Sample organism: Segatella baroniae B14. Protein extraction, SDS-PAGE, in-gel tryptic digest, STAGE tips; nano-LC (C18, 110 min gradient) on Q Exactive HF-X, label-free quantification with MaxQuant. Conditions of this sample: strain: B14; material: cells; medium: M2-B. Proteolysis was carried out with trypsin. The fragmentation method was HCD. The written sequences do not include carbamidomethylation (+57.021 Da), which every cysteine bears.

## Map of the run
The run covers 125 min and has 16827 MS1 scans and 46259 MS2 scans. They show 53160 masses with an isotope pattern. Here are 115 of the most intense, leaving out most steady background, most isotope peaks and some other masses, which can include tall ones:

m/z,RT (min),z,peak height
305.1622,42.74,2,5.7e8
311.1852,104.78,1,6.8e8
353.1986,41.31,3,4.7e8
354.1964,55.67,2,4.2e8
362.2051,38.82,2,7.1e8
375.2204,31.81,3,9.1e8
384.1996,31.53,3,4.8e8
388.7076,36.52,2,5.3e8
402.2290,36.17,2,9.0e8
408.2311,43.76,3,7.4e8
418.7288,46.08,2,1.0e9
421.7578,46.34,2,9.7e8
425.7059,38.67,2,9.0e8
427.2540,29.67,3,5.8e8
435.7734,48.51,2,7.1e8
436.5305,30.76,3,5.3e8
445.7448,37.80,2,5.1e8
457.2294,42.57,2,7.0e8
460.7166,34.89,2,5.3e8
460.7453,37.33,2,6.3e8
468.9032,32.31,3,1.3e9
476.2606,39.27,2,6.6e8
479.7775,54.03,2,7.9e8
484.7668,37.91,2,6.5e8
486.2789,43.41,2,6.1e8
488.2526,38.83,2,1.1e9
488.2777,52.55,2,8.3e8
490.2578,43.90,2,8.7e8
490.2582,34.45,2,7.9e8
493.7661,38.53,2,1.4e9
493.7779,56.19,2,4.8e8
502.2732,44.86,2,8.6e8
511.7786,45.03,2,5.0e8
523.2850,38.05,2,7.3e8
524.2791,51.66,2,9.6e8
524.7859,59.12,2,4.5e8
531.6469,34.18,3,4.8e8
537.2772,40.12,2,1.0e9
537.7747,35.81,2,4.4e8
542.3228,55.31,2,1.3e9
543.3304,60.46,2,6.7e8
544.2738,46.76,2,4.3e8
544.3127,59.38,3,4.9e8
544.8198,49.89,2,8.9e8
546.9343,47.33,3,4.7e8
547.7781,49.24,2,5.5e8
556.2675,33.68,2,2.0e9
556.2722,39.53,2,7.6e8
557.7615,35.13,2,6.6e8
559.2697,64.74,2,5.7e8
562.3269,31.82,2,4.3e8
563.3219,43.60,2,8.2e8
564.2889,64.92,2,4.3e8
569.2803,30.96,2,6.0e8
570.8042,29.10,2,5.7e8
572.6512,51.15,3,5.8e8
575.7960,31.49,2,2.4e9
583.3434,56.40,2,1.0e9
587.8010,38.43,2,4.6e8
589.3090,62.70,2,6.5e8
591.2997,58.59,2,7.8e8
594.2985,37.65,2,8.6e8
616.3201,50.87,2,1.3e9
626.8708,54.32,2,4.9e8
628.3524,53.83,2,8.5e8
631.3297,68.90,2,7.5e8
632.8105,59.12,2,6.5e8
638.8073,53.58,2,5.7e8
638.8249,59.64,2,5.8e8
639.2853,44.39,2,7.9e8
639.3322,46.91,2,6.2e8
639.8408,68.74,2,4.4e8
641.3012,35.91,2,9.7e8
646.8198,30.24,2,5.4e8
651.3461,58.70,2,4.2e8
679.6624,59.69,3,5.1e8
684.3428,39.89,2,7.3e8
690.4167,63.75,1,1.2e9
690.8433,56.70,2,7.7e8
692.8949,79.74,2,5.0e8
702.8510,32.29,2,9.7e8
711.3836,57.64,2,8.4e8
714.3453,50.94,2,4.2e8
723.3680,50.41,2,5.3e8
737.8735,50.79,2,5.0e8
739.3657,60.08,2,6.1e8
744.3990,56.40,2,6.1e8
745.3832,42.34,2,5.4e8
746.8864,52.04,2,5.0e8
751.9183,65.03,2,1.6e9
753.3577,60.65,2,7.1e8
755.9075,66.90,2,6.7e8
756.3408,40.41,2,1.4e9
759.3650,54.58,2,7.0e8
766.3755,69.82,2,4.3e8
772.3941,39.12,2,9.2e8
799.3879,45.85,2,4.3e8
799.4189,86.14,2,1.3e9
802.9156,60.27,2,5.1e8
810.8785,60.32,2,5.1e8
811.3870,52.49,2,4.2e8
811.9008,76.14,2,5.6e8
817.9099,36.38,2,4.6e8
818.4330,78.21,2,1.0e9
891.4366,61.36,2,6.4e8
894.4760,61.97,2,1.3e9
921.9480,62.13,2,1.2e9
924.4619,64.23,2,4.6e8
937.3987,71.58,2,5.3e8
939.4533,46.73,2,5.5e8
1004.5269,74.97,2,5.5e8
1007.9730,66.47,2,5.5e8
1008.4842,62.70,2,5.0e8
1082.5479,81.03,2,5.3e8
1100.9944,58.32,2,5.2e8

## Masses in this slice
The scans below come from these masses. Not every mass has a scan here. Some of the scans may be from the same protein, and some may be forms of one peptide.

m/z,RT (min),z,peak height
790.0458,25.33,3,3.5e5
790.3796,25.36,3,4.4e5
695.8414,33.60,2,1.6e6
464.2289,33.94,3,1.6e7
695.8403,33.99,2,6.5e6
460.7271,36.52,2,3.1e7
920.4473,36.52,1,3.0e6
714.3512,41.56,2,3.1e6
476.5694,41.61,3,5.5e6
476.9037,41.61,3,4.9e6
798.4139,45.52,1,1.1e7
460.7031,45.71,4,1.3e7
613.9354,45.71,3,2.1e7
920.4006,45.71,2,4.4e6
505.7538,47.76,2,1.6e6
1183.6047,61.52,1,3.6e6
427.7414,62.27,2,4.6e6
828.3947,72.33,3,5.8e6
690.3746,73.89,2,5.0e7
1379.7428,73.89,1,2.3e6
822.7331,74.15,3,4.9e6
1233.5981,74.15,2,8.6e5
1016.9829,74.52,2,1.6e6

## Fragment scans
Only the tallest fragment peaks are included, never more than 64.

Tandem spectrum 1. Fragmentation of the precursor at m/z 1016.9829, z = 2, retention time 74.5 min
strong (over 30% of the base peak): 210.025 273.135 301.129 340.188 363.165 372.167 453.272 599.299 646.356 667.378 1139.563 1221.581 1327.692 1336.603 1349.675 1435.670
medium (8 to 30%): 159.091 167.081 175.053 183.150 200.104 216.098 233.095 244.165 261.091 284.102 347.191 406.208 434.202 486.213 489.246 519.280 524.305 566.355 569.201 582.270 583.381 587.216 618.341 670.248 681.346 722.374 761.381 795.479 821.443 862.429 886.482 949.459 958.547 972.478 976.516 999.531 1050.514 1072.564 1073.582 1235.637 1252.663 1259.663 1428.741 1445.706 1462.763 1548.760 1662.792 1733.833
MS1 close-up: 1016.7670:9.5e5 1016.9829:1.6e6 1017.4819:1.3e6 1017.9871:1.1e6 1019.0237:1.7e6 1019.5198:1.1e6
Interpretation: EMENTTPDLELATVHYLG
Est. probability: 0.60
Lower-ranked matches: none in contention
Source protein: Rubredoxin/rubrerythrin (PBR_1296, D8DTP5, Segatella baroniae), if the peptide is right
Annotated peaks:
1327.69: y12
489.25: y4
1428.74: y13
261.09: b2
587.22: b5-18
233.10: a2

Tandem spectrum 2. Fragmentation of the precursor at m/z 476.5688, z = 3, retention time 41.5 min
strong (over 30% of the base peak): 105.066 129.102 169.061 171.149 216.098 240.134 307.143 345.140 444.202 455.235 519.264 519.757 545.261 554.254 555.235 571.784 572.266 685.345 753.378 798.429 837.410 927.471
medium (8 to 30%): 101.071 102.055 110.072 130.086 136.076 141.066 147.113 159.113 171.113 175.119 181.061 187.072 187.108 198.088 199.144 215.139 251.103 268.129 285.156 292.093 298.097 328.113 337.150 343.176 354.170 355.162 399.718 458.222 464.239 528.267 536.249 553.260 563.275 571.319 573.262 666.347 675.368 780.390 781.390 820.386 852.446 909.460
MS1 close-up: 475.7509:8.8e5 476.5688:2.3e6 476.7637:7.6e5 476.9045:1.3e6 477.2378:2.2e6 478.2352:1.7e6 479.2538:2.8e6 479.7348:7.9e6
Interpretation: EGVSQELIQHCK
Est. probability: 0.99
Lower-ranked matches: none in contention
Source protein: Rubredoxin/rubrerythrin (PBR_1296, D8DTP5, Segatella baroniae)
Annotated peaks:
685.35: y5
444.20: y3
572.27: y4
571.78: y9^2+
216.10: internal SQ
307.14: y2
519.76: y8-17^2+
927.47: y7
555.24: y4-17
798.43: y6
554.25: y4-18
129.10: y1-18
345.14: internal SQE
169.06: b2-18
455.24: y7-18^2+
519.26: y8-18^2+
464.24: y7^2+
268.13: b3-18
147.11: y1
458.22: internal SQEL
355.16: b4-18
298.10: internal HC
399.72: y6^2+
130.09: y1-17
110.07: H immonium
909.46: y7-18
187.07: b2
343.18: y5^2+
102.06: a1
101.07: Q immonium
198.09: internal SQ-18
563.28: y9-17^2+
187.11: internal VS
159.11: internal VS-28
528.27: y8^2+
Further peaks fit a co-eluting peptide: IGNLDQYK [z=2] - b2 171.11, b3 285.16, y4 553.26, y5 666.35, y6 780.39, y7 837.41

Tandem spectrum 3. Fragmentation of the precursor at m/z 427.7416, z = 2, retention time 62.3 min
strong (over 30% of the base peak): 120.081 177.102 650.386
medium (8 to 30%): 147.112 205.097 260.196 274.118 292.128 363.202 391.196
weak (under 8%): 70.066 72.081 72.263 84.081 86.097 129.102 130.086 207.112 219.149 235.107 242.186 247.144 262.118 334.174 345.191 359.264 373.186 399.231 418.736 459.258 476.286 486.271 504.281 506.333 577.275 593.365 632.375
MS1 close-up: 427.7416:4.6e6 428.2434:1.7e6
Interpretation: GFGSFVIK
Est. probability: 0.99
Lower-ranked matches: none in contention
Source protein: DNA-binding protein HU (hup, D8DYP7, Segatella baroniae)
Annotated peaks:
177.10: a2
120.08: F immonium
650.39: y6
391.20: internal GSFV
260.20: y2
292.13: internal FGS
274.12: internal FGS-18
205.10: b2
147.11: y1
86.10: L/I immonium
129.10: y1-18
130.09: y1-17
359.26: y3
84.08: K-17 immonium
593.37: y5
506.33: y4
207.11: internal SF-28
334.17: internal SFV
72.08: V immonium
632.38: y6-18
242.19: y2-18
235.11: internal SF
219.15: internal FV-28
247.14: internal FV
262.12: b3
418.74: precursor-18^2+
399.23: y7^2+
577.28: b6-18

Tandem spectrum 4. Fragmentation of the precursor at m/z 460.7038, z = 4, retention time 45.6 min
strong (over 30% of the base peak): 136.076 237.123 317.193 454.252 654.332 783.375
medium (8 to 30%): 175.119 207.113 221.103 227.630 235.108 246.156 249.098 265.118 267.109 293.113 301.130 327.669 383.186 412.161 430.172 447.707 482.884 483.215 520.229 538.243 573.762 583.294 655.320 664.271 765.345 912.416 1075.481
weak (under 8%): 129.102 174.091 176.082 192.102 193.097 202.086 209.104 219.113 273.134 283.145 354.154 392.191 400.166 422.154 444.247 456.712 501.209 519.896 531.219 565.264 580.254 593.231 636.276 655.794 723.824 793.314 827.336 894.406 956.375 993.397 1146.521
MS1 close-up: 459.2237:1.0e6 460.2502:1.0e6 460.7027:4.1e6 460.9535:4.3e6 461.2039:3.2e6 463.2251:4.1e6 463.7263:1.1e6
Interpretation: TYEHYAYEEAEHAAR
Est. probability: 0.99
Lower-ranked matches: none in contention
Source protein: Rubredoxin/rubrerythrin (PBR_1296, D8DTP5, Segatella baroniae)
Annotated peaks:
136.08: Y immonium
454.25: y4
237.12: a2
654.33: y6
317.19: y3
783.38: y7
583.29: y5
912.42: y8
249.10: internal EH-18
207.11: internal YA-28
430.17: internal YEH
267.11: internal EH
227.63: y4^2+
175.12: y1
265.12: b2
483.22: y12^3+ M+1
482.88: y12^3+
538.24: y9^2+
447.71: y8-18^2+
573.76: y10^2+
1075.48: y9
412.16: internal YEH-18
235.11: internal YA
246.16: y2
293.11: internal YE
383.19: y7-18^2+
327.67: y6^2+
301.13: internal HY
1146.52: y10
273.13: internal HY-28
894.41: y8-18
392.19: y7^2+
531.22: b4
283.15: y5-18^2+
456.71: y8^2+
593.23: internal YEHY
501.21: internal EHYA
580.25: y14^3+
209.10: internal HA
723.82: y12^2+
422.15: internal YEE

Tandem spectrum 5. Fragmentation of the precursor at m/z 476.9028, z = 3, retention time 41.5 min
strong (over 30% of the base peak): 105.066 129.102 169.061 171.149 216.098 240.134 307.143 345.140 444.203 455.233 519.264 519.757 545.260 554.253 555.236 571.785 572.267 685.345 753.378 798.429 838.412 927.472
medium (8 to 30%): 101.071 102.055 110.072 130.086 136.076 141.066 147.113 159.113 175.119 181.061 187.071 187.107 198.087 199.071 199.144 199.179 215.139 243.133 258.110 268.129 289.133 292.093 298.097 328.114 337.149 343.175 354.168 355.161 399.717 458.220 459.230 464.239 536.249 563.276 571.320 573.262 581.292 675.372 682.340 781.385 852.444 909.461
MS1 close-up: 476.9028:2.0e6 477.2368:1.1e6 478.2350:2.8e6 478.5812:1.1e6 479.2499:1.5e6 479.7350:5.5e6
Interpretation: EGVSQELIQHCK as its M+1 isotope
Est. probability: 0.99
Lower-ranked matches: none in contention
Source protein: Rubredoxin/rubrerythrin (PBR_1296, D8DTP5, Segatella baroniae)
Annotated peaks:
444.20: y3
572.27: y4
685.35: y5
216.10: internal SQ
307.14: y2
519.76: y8-17^2+
571.79: y9^2+
555.24: y4-17
927.47: y7
129.10: y1-18
798.43: y6
554.25: y4-18
345.14: internal SQE
169.06: b2-18
455.23: y7-18^2+
519.26: y8-18^2+
268.13: b3-18
147.11: y1
464.24: y7^2+
298.10: internal HC
110.07: H immonium
355.16: b4-18
102.06: a1
215.14: internal EL-28
130.09: y1-17
909.46: y7-18
399.72: y6^2+
343.18: y5^2+
187.07: b2
198.09: internal SQ-18
101.07: Q immonium
187.11: internal VS
563.28: y9-17^2+
159.11: internal VS-28
243.13: internal EL
258.11: internal QE
289.13: y2-18

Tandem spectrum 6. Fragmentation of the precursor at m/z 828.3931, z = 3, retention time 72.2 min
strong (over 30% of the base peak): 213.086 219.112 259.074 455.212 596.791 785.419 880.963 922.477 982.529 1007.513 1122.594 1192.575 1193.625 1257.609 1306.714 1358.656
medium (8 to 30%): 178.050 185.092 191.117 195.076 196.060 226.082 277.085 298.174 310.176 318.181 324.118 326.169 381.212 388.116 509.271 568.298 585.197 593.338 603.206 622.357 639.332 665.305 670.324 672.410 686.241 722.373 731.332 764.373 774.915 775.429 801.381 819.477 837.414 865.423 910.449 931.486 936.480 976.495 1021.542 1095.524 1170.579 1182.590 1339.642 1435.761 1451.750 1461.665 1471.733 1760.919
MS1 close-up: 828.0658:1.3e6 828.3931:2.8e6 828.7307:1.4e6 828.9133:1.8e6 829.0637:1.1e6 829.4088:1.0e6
Interpretation: EM(ox)ENTTPDLELATVHYLGAAYK as its M+1 isotope
Est. probability: 0.65
Lower-ranked matches: EM(ox)EN(deam)TTPDLELATVHYLGAAYK (0.35)
Either deamidation, or the instrument picked a heavier isotope.
Source protein: Rubredoxin/rubrerythrin (PBR_1296, D8DTP5, Segatella baroniae)
Annotated peaks (best match):
880.96: y16^2+
922.48: y8
1193.63: y11
259.07: b2-18
1122.59: y10
213.09: b2-64
1306.71: y12
785.42: y7
455.21: internal PDLE
1021.54: y9
1760.92: y16
509.27: y5
1435.76: y13
622.36: y6
931.49: y17^2+
277.09: b2
310.18: y2
603.21: b5-18
381.21: y3
326.17: internal PDL
568.30: internal PDLEL
639.33: internal PDLELA
388.12: b3-18

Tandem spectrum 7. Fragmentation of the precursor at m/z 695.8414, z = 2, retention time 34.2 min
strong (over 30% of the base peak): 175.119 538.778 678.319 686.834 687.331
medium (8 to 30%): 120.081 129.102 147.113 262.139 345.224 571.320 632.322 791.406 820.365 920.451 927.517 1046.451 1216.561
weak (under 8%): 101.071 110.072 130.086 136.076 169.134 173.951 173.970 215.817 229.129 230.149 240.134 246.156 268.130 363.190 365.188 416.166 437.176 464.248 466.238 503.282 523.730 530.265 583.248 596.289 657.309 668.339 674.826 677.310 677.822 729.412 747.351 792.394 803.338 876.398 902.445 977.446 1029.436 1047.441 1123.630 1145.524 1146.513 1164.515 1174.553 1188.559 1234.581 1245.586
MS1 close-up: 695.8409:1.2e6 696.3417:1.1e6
Interpretation: QADREGYPEVAR
Est. probability: 0.99
Lower-ranked matches: none in contention
Source protein: Rubredoxin/rubrerythrin (PBR_1296, D8DTP5, Segatella baroniae)
Annotated peaks:
687.33: precursor-17^2+
686.83: precursor-18^2+
538.78: y9^2+
175.12: y1
1046.45: b9
571.32: y5
791.41: y7
345.22: y3
920.45: y8
820.37: b7
1216.56: b11
136.08: Y immonium
229.13: y2-17
1188.56: a11
596.29: y10^2+
101.07: a1
1029.44: b9-17
803.34: b7-17
523.73: b9^2+
530.27: y9-17^2+
1145.52: b10
902.45: y8-18
583.25: b5-17
1174.55: y10-17
246.16: y2
1245.59: y11-17

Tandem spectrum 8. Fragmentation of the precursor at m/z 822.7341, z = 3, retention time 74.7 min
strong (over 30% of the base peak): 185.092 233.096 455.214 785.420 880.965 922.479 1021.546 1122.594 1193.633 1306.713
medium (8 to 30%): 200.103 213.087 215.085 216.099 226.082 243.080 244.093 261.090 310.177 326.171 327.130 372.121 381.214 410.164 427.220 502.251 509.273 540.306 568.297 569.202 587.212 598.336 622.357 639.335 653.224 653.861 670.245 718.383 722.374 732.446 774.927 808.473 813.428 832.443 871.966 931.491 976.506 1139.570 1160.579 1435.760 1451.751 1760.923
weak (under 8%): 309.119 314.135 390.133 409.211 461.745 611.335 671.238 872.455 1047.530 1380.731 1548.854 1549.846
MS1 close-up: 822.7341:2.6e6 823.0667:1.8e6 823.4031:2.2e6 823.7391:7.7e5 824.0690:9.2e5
Interpretation: EMENTTPDLELATVHYLGAAYK
Est. probability: 0.99
Lower-ranked matches: none in contention
Source protein: Rubredoxin/rubrerythrin (PBR_1296, D8DTP5, Segatella baroniae)
Annotated peaks:
880.97: y16^2+
922.48: y8
1193.63: y11
1122.59: y10
1306.71: y12
185.09: internal PD-28
785.42: y7
455.21: internal PDLE
233.10: a2
1021.55: y9
1760.92: y16
213.09: internal PD
1435.76: y13
622.36: y6
509.27: y5
931.49: y17^2+
326.17: internal PDL
774.93: y14^2+
310.18: y2
243.08: b2-18
568.30: internal PDLEL
261.09: b2
216.10: internal NT
639.34: internal PDLELA
587.21: b5-18
244.09: internal EN
427.22: internal TPDL
226.08: internal EN-18
832.44: y15^2+
372.12: b3-18
653.86: y12^2+
871.97: y16-18^2+
718.38: y13^2+
381.21: y3
200.10: internal GAA
1549.85: y14 M+1
461.75: y8^2+
872.46: y16-17^2+
314.14: internal TPD
1548.85: y14
390.13: b3

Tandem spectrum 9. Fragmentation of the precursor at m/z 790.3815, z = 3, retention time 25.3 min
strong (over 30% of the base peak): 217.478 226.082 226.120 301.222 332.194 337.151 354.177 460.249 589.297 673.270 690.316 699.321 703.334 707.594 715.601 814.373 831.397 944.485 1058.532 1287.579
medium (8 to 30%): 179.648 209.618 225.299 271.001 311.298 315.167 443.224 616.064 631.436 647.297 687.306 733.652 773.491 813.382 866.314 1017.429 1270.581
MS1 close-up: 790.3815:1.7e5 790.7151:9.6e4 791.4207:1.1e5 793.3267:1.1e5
Interpretation: QNKPQQQTQNDNLQNEQQGK as its M+1 isotope
Est. probability: 0.85
Lower-ranked matches: none in contention
Source protein: PSP1 domain protein (PBR_1078, D8DZY9, Segatella baroniae)
Annotated peaks:
831.40: y7
703.33: y6
814.37: y7-17
1287.58: y11
944.49: y8
354.18: b3-17
1058.53: y9
332.19: y3
699.32: y12-18^2+
589.30: y5
226.12: b4-17^2+
460.25: y4
226.08: b2-17
647.30: b11-17^2+
813.38: y7-18
1270.58: y11-17
315.17: y3-17
443.22: y4-17

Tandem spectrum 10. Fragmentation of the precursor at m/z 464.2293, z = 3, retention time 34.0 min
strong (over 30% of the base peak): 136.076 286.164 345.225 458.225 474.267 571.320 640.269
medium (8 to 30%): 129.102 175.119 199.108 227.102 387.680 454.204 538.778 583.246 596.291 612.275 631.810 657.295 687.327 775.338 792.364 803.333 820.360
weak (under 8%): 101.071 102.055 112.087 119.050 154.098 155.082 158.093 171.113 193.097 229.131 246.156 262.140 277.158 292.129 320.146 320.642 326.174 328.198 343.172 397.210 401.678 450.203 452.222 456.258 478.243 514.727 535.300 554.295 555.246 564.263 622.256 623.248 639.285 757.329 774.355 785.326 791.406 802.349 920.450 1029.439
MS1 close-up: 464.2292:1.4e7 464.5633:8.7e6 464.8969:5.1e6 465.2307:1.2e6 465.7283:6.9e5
The same neutral mass as scan 7, in a different charge state and at about the same time. Shared peaks include scan 7's y1, y2, y3, y5, y7, y8, y9^2+ and y10^2+.
Interpretation: QADREGYPEVAR
Est. probability: 0.99
Lower-ranked matches: none in contention
Source protein: Rubredoxin/rubrerythrin (PBR_1296, D8DTP5, Segatella baroniae)
Annotated peaks:
571.32: y5
136.08: Y immonium
458.23: precursor-18^3+
640.27: b6-17
474.27: y4
286.16: y5^2+
345.23: y3
803.33: b7-17
175.12: y1
631.81: y11^2+
596.29: y10^2+
227.10: internal PE
657.30: b6
792.36: a7
199.11: internal PE-28
820.36: b7
538.78: y9^2+
583.25: b5-17
454.20: b4-17
456.26: y4-18
401.68: b7-18^2+
320.15: b6-18^2+
514.73: b9-18^2+
802.35: b7-18
246.16: y2
639.29: b6-18
229.13: y2-17
554.30: y5-17
326.17: internal PEV
158.09: y1-17
791.41: y7
277.16: y5-18^2+
102.06: E immonium
328.20: y3-17
320.64: b6-17^2+
112.09: R-17 immonium
397.21: internal PEVA
101.07: a1
450.20: b8-18^2+
171.11: internal VA
343.17: internal ADR
920.45: y8
292.13: b5-17^2+
564.26: b10-18^2+

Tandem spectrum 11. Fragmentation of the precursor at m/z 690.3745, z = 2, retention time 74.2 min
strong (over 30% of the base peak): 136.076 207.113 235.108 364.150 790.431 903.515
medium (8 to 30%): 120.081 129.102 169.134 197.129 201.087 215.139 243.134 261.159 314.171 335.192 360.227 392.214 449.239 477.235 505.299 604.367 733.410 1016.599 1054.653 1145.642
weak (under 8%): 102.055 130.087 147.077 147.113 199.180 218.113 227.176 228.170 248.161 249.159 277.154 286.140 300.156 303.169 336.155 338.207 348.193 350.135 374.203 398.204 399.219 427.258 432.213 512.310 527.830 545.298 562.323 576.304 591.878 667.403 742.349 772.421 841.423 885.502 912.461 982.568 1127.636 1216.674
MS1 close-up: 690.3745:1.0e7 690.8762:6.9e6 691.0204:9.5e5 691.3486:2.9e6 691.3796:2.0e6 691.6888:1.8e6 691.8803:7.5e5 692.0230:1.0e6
Interpretation: YAELLGEVLGSTK
Est. probability: 0.99
Lower-ranked matches: none in contention
Source protein: Rubredoxin/rubrerythrin (PBR_1296, D8DTP5, Segatella baroniae)
Annotated peaks:
790.43: y8
235.11: b2
364.15: b3
903.52: y9
136.08: Y immonium
207.11: a2
392.21: y4
1016.60: y10
505.30: y5
129.10: y1-18
1145.64: y11
477.24: b4
604.37: y6
314.17: internal AEL
733.41: y7
243.13: internal EL
201.09: internal AE
215.14: internal EL-28
335.19: y3
449.24: a4
772.42: y8-18
1216.67: y12
286.14: internal GEV
248.16: y2
336.16: a3
374.20: y4-18
147.11: y1
885.50: y9-18
300.16: internal LGE
1127.64: y11-18
102.06: E immonium
427.26: internal AELL
227.18: internal LL
130.09: y1-17
199.18: internal LL-28
Further peaks fit a co-eluting peptide: FSDLLSPTAQVAVGYNFNK [z=3] - b3 350.14, b5 576.30, y6 742.35, y7 841.42, y8 912.46

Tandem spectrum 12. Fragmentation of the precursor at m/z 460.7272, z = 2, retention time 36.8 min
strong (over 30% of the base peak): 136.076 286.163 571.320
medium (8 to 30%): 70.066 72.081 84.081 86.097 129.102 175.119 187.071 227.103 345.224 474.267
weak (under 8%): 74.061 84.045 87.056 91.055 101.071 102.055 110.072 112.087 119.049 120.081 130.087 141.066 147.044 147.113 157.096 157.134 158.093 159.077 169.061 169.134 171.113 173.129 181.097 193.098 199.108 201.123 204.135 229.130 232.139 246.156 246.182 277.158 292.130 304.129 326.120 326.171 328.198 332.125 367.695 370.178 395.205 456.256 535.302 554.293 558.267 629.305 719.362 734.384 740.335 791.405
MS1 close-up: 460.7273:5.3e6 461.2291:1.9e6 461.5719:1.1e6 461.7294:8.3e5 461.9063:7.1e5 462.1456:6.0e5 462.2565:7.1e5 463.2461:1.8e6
Against scan 10, this peptide measures about 470.23 Da lighter. Recurring here: that scan's y1, y2, y3, y4, y5, y5^2+ and y7. Shifted by that mass: that scan's b6 to 187.07 (b2 here).
Interpretation: EGYPEVAR
Est. probability: 0.99
Lower-ranked matches: none in contention
Source protein: Rubredoxin/rubrerythrin (PBR_1296, D8DTP5, Segatella baroniae)
Annotated peaks:
136.08: Y immonium
571.32: y5
286.16: y5^2+
70.07: P immonium
474.27: y4
345.22: y3
72.08: V immonium
187.07: b2
227.10: internal PE
175.12: y1
246.16: y2
169.06: b2-18
199.11: internal PE-28
84.05: E-18 immonium
102.06: a1
277.16: y5-18^2+
326.17: internal PEV
554.29: y5-17
159.08: a2
367.70: y6^2+
456.26: y4-18
734.38: y6
158.09: y1-17
229.13: y2-17
112.09: R-17 immonium
171.11: internal VA
332.13: b3-18
328.20: y3-17
791.41: y7

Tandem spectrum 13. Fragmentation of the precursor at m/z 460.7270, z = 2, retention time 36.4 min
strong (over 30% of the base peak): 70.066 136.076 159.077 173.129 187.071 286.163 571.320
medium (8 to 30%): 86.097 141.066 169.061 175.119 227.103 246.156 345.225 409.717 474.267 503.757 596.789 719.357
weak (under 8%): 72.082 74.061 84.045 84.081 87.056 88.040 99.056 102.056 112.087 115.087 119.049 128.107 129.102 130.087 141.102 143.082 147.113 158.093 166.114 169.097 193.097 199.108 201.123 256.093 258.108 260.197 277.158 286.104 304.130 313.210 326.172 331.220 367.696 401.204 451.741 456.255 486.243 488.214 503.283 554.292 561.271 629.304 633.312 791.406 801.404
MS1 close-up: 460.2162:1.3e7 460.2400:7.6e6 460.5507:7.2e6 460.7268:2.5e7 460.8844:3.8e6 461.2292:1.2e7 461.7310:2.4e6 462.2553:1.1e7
Same precursor as scan 12 and at about the same time. Shared peaks include scan 12's y1, y2, y3, y4, y5, y5^2+, y6^2+ and y7.
Interpretation: EGYPEVAR
Est. probability: 0.99
Lower-ranked matches: none in contention
Source protein: Rubredoxin/rubrerythrin (PBR_1296, D8DTP5, Segatella baroniae)
Annotated peaks:
136.08: Y immonium
571.32: y5
286.16: y5^2+
159.08: a2
187.07: b2
70.07: P immonium
474.27: y4
345.23: y3
175.12: y1
227.10: internal PE
169.06: b2-18
246.16: y2
199.11: internal PE-28
277.16: y5-18^2+
326.17: internal PEV
102.06: a1
84.05: E-18 immonium
554.29: y5-17
367.70: y6^2+
456.26: y4-18
112.09: R-17 immonium
72.08: V immonium
791.41: y7
158.09: y1-17

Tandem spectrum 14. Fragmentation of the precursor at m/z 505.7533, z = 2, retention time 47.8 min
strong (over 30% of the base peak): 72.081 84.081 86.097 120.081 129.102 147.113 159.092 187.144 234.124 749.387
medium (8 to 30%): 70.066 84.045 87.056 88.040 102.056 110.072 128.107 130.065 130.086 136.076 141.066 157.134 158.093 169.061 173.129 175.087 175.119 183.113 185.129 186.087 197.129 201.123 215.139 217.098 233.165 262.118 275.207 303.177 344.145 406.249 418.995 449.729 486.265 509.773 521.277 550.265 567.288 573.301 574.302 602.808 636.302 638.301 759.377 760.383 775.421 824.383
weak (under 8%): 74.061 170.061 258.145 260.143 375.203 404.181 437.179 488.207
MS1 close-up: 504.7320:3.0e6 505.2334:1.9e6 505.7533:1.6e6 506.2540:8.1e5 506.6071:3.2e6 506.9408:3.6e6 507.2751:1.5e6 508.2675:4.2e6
Interpretation: NFIDDMKK
Est. probability: 0.99
Lower-ranked matches: none in contention
Source protein: DNA-binding protein HU (hup, D8DYP7, Segatella baroniae)
Annotated peaks:
86.10: L/I immonium
234.12: a2
129.10: y1-18
120.08: F immonium
84.08: K-17 immonium
147.11: y1
749.39: y6
636.30: y5
130.09: y1-17
88.04: D immonium
262.12: b2
344.15: internal IDD
406.25: y3
87.06: a1
275.21: y2
521.28: y4
375.20: b3

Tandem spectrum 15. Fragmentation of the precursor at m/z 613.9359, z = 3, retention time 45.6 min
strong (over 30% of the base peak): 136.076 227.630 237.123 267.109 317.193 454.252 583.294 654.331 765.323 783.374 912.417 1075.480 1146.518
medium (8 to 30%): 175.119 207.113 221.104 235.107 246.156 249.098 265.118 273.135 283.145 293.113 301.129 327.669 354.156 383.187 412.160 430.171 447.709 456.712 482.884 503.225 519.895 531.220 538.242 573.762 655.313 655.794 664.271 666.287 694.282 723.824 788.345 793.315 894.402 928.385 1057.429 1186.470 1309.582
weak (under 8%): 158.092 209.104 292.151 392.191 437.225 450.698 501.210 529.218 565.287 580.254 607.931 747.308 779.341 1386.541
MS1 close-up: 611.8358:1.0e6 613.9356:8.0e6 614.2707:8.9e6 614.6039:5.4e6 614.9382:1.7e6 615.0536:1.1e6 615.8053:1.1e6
The same neutral mass as scan 4, in a different charge state and at about the same time. Recurring here: scan 4's y8^2+, y9, y9^2+, y10, y10^2+, y12^2+, y12^3+ and y14^3+.
Interpretation: TYEHYAYEEAEHAAR
Est. probability: 0.99
Lower-ranked matches: none in contention
Source protein: Rubredoxin/rubrerythrin (PBR_1296, D8DTP5, Segatella baroniae)
Annotated peaks:
237.12: a2
454.25: y4
136.08: Y immonium
654.33: y6
583.29: y5
317.19: y3
783.37: y7
912.42: y8
765.32: b6
1146.52: y10
267.11: internal EH
227.63: y4^2+
1075.48: y9
265.12: b2
249.10: internal EH-18
1309.58: y11
430.17: internal YEH
175.12: y1
301.13: internal HY
928.39: b7
723.82: y12^2+
531.22: b4
694.28: b5
1057.43: b8
573.76: y10^2+
538.24: y9^2+
482.88: y12^3+
207.11: internal YA-28
327.67: y6^2+
235.11: internal YA
273.14: internal HY-28
246.16: y2
293.11: internal YE
412.16: internal YEH-18
1186.47: b9
383.19: y7-18^2+
666.29: a5
894.40: y8-18
503.23: a4
283.15: y5-18^2+
788.35: y13^2+
456.71: y8^2+
447.71: y8-18^2+
501.21: internal EHYA
580.25: y14^3+
747.31: b6-18
779.34: y13-18^2+
607.93: precursor-18^3+
392.19: y7^2+
529.22: b8^2+
209.10: internal HA
437.23: y4-17
565.29: y5-18
292.15: y5^2+
1386.54: b11
158.09: y1-17

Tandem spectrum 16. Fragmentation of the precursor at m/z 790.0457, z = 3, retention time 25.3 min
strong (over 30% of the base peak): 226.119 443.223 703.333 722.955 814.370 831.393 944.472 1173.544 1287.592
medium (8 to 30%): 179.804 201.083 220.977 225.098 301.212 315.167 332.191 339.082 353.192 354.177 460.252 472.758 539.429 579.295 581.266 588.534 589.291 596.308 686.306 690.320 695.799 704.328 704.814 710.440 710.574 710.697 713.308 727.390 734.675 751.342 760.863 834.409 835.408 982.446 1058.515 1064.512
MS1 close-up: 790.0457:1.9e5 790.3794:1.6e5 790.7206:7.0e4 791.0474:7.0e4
Interpretation: QNKPQQQTQNDNLQNEQQGK
Est. probability: 0.99
Lower-ranked matches: none in contention
Source protein: PSP1 domain protein (PBR_1078, D8DZY9, Segatella baroniae)
Annotated peaks:
703.33: y6
831.39: y7
814.37: y7-17
944.47: y8
1287.59: y11
1173.54: y10
226.12: b4-17^2+
443.22: y4-17
1058.52: y9
354.18: b3-17
589.29: y5
353.19: b3-18
760.86: b13-17^2+
460.25: y4
835.41: b7-17
1064.51: b9-17
332.19: y3
834.41: b7-18
596.31: b5
315.17: y3-17
686.31: y6-17
225.10: b2-18

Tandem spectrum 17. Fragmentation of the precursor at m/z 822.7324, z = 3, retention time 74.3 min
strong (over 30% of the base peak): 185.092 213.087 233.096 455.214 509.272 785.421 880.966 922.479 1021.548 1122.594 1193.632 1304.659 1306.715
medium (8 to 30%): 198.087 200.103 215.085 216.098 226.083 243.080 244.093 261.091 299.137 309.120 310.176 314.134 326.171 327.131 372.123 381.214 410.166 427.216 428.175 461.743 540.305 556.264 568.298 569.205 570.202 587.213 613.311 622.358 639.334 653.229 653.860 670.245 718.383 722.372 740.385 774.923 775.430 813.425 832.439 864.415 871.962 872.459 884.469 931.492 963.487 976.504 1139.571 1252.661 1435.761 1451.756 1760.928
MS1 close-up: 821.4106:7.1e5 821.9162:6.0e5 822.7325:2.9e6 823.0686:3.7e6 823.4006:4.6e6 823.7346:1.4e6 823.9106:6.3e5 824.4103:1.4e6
The same precursor as scan 8 and at about the same time. Shared peaks include scan 8's y12^2+, y13, y13^2+, y14^2+, y15^2+, y16, y16^2+ and y17^2+.
Interpretation: EMENTTPDLELATVHYLGAAYK
Est. probability: 0.99
Lower-ranked matches: none in contention
Source protein: Rubredoxin/rubrerythrin (PBR_1296, D8DTP5, Segatella baroniae)
Annotated peaks:
880.97: y16^2+
922.48: y8
1193.63: y11
1122.59: y10
185.09: internal PD-28
233.10: a2
1306.72: y12
455.21: internal PDLE
785.42: y7
213.09: internal PD
1021.55: y9
509.27: y5
622.36: y6
1435.76: y13
326.17: internal PDL
931.49: y17^2+
1760.93: y16
244.09: internal EN
243.08: b2-18
310.18: y2
261.09: b2
568.30: internal PDLEL
587.21: b5-18
775.43: y14^2+ M+1
216.10: internal NT
639.33: internal PDLELA
226.08: internal EN-18
774.92: y14^2+
872.46: y16-17^2+
381.21: y3
832.44: y15^2+
427.22: internal TPDL
372.12: b3-18
461.74: y8^2+
871.96: y16-18^2+
718.38: y13^2+
653.86: y12^2+
200.10: internal GAA
314.13: internal TPD
198.09: internal NT-18

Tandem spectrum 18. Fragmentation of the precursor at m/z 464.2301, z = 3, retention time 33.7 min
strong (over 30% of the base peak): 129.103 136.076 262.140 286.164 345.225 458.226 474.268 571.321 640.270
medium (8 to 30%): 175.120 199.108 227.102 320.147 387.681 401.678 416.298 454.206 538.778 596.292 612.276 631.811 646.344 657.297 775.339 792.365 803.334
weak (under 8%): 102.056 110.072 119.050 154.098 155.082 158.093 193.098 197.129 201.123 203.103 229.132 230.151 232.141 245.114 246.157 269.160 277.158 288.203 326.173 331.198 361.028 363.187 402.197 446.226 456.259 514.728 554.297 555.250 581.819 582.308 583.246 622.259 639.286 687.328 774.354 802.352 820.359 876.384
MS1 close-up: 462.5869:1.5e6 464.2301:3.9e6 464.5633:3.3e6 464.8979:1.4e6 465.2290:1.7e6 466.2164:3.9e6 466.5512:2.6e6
The same neutral mass as scan 7, in a different charge state and at about the same time. Recurring here: that scan's b7, y1, y2, y3, y5, y9^2+ and y10^2+.
Interpretation: QADREGYPEVAR
Est. probability: 0.99
Lower-ranked matches: none in contention
Source protein: Rubredoxin/rubrerythrin (PBR_1296, D8DTP5, Segatella baroniae)
Annotated peaks:
571.32: y5
136.08: Y immonium
640.27: b6-17
458.23: precursor-18^3+
474.27: y4
286.16: y5^2+
345.23: y3
803.33: b7-17
175.12: y1
631.81: y11^2+
227.10: internal PE
596.29: y10^2+
657.30: b6
199.11: internal PE-28
792.37: a7
538.78: y9^2+
401.68: b7-18^2+
320.15: b6-18^2+
454.21: b4-17
246.16: y2
820.36: b7
583.25: b5-17
456.26: y4-18
514.73: b9-18^2+
802.35: b7-18
639.29: b6-18
158.09: y1-17
229.13: y2-17
554.30: y5-17
326.17: internal PEV
102.06: E immonium
277.16: y5-18^2+

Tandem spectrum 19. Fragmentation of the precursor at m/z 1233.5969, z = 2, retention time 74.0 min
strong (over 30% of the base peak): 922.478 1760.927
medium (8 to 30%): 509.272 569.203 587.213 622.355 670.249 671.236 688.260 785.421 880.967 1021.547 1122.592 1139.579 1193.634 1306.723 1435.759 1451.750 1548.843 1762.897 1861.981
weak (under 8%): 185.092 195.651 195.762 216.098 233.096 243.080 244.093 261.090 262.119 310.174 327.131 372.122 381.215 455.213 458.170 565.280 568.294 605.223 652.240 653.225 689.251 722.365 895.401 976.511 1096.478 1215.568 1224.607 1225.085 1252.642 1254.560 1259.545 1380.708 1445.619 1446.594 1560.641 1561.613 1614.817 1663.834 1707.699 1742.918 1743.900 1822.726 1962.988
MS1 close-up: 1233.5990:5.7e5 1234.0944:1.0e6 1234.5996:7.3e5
The same neutral mass as scan 8, at another charge. Shared peaks include that scan's y9, y10, y11, y12, y13, y14, y16 and y16^2+.
Interpretation: EMENTTPDLELATVHYLGAAYK
Est. probability: 0.99
Lower-ranked matches: none in contention
Source protein: Rubredoxin/rubrerythrin (PBR_1296, D8DTP5, Segatella baroniae)
Annotated peaks:
1760.93: y16
922.48: y8
1193.63: y11
1122.59: y10
1306.72: y12
509.27: y5
785.42: y7
1435.76: y13
688.26: b6-18
880.97: y16^2+
1861.98: y17
1548.84: y14
587.21: b5-18
622.36: y6
1021.55: y9
1742.92: y16-18
310.17: y2
689.25: b6-17
455.21: internal PDLE
1224.61: precursor-18^2+
1225.09: precursor-17^2+
261.09: b2
605.22: b5
381.22: y3
233.10: a2
1743.90: y16-17
216.10: internal NT
244.09: internal EN
243.08: b2-18
372.12: b3-18
568.29: internal PDLEL
Further peaks fit a co-eluting peptide: GYFNYNFDGEYSNTNDMWTK [z=2] - y4 565.28, y7 895.40, y9 1096.48, y10 1259.55, y14 1707.70

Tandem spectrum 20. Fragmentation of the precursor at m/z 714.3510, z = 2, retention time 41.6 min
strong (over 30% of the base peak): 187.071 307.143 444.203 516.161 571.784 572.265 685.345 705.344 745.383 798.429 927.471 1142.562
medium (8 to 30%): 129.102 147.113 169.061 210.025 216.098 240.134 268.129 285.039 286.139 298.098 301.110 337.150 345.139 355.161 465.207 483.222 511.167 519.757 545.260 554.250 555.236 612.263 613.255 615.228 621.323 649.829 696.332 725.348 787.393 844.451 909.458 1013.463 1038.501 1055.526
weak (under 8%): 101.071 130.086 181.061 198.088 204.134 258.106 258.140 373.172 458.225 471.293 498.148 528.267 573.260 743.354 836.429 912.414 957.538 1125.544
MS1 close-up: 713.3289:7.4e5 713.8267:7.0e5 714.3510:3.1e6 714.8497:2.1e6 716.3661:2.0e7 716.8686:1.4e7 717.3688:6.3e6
Same neutral mass as scan 2, in a different charge state and at about the same time. Shared peaks include that scan's y2, y3, y4, y5, y6, y7, y8^2+ and y9^2+.
Interpretation: EGVSQELIQHCK
Est. probability: 0.99
Lower-ranked matches: none in contention
Source protein: Rubredoxin/rubrerythrin (PBR_1296, D8DTP5, Segatella baroniae)
Annotated peaks:
444.20: y3
1142.56: y9
927.47: y7
685.35: y5
798.43: y6
571.78: y9^2+
572.27: y4
187.07: b2
307.14: y2
705.34: precursor-18^2+
612.26: b6-18
555.24: y4-17
554.25: y4-18
216.10: internal SQ
1038.50: y8-17
355.16: b4-18
1055.53: y8
129.10: y1-18
268.13: b3-18
147.11: y1
286.14: b3
345.14: internal SQE
169.06: b2-18
909.46: y7-18
621.32: y10^2+
519.76: y8-17^2+
298.10: internal HC
649.83: y11^2+
483.22: b5-18
725.35: b7-18
1125.54: y9-17
198.09: internal SQ-18
458.23: internal SQEL
130.09: y1-17
373.17: b4
528.27: y8^2+
101.07: Q immonium
743.35: b7

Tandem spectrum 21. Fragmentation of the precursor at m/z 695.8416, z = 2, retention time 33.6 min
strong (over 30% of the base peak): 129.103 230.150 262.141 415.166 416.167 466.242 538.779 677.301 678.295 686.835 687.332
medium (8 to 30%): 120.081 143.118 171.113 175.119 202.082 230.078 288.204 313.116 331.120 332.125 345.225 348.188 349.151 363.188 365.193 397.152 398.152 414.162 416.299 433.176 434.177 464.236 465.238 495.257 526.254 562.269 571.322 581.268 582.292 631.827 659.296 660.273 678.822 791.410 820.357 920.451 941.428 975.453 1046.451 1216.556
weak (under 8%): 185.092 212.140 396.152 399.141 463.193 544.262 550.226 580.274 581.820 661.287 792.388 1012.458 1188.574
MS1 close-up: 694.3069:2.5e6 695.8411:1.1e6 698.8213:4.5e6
Same neutral mass as scan 18, at another charge and at about the same time. Recurring here: that scan's b7, y1, y3, y5 and y9^2+.
Interpretation: QADREGYPEVAR
Est. probability: 0.99
Lower-ranked matches: none in contention
Source protein: Rubredoxin/rubrerythrin (PBR_1296, D8DTP5, Segatella baroniae)
Annotated peaks:
687.33: precursor-17^2+
686.84: precursor-18^2+
538.78: y9^2+
175.12: y1
1046.45: b9
345.23: y3
571.32: y5
791.41: y7
1216.56: b11
920.45: y8
820.36: b7
1188.57: a11

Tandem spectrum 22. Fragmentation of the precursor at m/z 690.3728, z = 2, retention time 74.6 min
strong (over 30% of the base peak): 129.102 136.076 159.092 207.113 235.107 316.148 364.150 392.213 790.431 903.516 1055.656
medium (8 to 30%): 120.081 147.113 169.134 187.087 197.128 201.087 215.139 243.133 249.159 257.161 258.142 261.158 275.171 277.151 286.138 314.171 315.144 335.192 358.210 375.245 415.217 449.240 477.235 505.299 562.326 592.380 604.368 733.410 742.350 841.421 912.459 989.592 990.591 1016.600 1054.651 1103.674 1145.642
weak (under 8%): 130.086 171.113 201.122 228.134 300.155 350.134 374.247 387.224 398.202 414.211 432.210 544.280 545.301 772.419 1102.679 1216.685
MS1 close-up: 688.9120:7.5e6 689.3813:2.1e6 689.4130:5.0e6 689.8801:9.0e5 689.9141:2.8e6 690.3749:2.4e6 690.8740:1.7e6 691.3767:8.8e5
Same precursor as scan 11 and at about the same time. Shared peaks include scan 11's y5, y6, y7, y8, y9, y10, y11 and y12.
Interpretation: YAELLGEVLGSTK
Est. probability: 0.99
Lower-ranked matches: none in contention
Source protein: Rubredoxin/rubrerythrin (PBR_1296, D8DTP5, Segatella baroniae)
Annotated peaks:
136.08: Y immonium
790.43: y8
235.11: b2
207.11: a2
364.15: b3
903.52: y9
129.10: y1-18
392.21: y4
505.30: y5
477.24: b4
1016.60: y10
604.37: y6
1145.64: y11
147.11: y1
314.17: internal AEL
243.13: internal EL
215.14: internal EL-28
201.09: internal AE
733.41: y7
335.19: y3
449.24: a4
286.14: internal GEV
772.42: y8-18
171.11: internal LG
300.16: internal LGE
130.09: y1-17
1216.69: y12
Further peaks fit a co-eluting peptide: FSDLLSPTAQVAVGYNFNK [z=3] - y2 261.16, b3 350.13, y6 742.35, y7 841.42, y8 912.46

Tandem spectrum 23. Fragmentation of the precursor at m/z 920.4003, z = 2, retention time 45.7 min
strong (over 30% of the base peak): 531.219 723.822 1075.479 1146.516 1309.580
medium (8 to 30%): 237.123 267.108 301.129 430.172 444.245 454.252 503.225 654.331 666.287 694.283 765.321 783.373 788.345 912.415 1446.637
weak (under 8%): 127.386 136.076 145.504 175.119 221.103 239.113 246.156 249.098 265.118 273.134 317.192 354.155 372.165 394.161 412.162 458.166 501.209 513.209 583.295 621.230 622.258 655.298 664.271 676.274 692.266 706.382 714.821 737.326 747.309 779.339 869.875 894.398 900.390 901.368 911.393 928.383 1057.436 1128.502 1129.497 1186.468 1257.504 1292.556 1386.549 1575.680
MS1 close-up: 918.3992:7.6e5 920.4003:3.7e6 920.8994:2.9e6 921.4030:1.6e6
The same neutral mass as scan 4, at another charge and at about the same time. Recurring here: scan 4's y4, y5, y6, y7, y8, y9, y10 and y12^2+.
Interpretation: TYEHYAYEEAEHAAR
Est. probability: 0.99
Lower-ranked matches: none in contention
Source protein: Rubredoxin/rubrerythrin (PBR_1296, D8DTP5, Segatella baroniae)
Annotated peaks:
1146.52: y10
1309.58: y11
1075.48: y9
723.82: y12^2+
531.22: b4
912.42: y8
694.28: b5
765.32: b6
454.25: y4
503.23: a4
783.37: y7
666.29: a5
267.11: internal EH
654.33: y6
237.12: a2
1446.64: y12
301.13: internal HY
788.35: y13^2+
430.17: internal YEH
911.39: precursor-18^2+
273.13: internal HY-28
249.10: internal EH-18
265.12: b2
779.34: y13-18^2+
175.12: y1
928.38: b7
1575.68: y13
583.30: y5
317.19: y3
1386.55: b11
655.30: y11^2+
513.21: b4-18
1292.56: y11-17
869.88: y14^2+
1129.50: y10-17
676.27: b5-18
412.16: internal YEH-18
136.08: Y immonium
747.31: b6-18
737.33: a6
239.11: internal EH-28
714.82: y12-18^2+
1186.47: b9
246.16: y2
394.16: b3
894.40: y8-18
372.17: internal HYA
501.21: internal EHYA
1128.50: y10-18
1257.50: b10
900.39: a7

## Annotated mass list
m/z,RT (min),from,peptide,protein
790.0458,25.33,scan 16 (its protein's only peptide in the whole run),QNKPQQQTQNDNLQNEQQGK,PSP1 domain protein (D8DZY9) (rests on one peptide)
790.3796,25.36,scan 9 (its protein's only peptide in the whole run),QNKPQQQTQNDNLQNEQQGK as its M+1 isotope,PSP1 domain protein (D8DZY9) (rests on one peptide)
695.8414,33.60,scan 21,QADREGYPEVAR,Rubredoxin/rubrerythrin (D8DTP5)
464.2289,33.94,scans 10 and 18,QADREGYPEVAR,Rubredoxin/rubrerythrin (D8DTP5)
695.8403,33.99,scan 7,QADREGYPEVAR,Rubredoxin/rubrerythrin (D8DTP5)
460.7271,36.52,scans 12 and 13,EGYPEVAR,Rubredoxin/rubrerythrin (D8DTP5)
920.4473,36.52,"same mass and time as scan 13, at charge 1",EGYPEVAR,Rubredoxin/rubrerythrin (D8DTP5)
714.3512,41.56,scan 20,EGVSQELIQHCK,Rubredoxin/rubrerythrin (D8DTP5)
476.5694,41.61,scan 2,EGVSQELIQHCK,Rubredoxin/rubrerythrin (D8DTP5)
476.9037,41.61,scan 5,EGVSQELIQHCK as its M+1 isotope,Rubredoxin/rubrerythrin (D8DTP5)
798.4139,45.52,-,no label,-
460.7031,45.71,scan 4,TYEHYAYEEAEHAAR,Rubredoxin/rubrerythrin (D8DTP5)
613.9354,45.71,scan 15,TYEHYAYEEAEHAAR,Rubredoxin/rubrerythrin (D8DTP5)
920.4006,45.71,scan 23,TYEHYAYEEAEHAAR,Rubredoxin/rubrerythrin (D8DTP5)
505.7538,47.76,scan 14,NFIDDMKK,hup
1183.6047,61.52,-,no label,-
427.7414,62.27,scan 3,GFGSFVIK,hup
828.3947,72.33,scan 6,EM(ox)ENTTPDLELATVHYLGAAYK as its M+1 isotope (uncertain),Rubredoxin/rubrerythrin (D8DTP5)
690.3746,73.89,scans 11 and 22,YAELLGEVLGSTK,Rubredoxin/rubrerythrin (D8DTP5)
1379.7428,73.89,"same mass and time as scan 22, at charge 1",YAELLGEVLGSTK,Rubredoxin/rubrerythrin (D8DTP5)
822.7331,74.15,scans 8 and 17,EMENTTPDLELATVHYLGAAYK,Rubredoxin/rubrerythrin (D8DTP5)
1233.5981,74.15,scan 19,EMENTTPDLELATVHYLGAAYK,Rubredoxin/rubrerythrin (D8DTP5)
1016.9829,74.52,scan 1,EMENTTPDLELATVHYLG (uncertain),"Rubredoxin/rubrerythrin (D8DTP5), if the peptide is right"

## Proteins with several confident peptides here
- Scans 2, 4, 5, 6, 7, 8, 10, 11, 12, 13, 15, 17, 18, 19, 20, 21, 22 and 23: 6 peptides of Rubredoxin/rubrerythrin (PBR_1296, D8DTP5, Segatella baroniae). These scans cover residues 35-68 and 87-126 of its 185 residues. Scan 1 may belong here too.
- Scans 3 and 14: 2 peptides of DNA-binding protein HU (hup, D8DYP7, Segatella baroniae). These scans cover residues 47-54 and 85-92 of its 94 residues.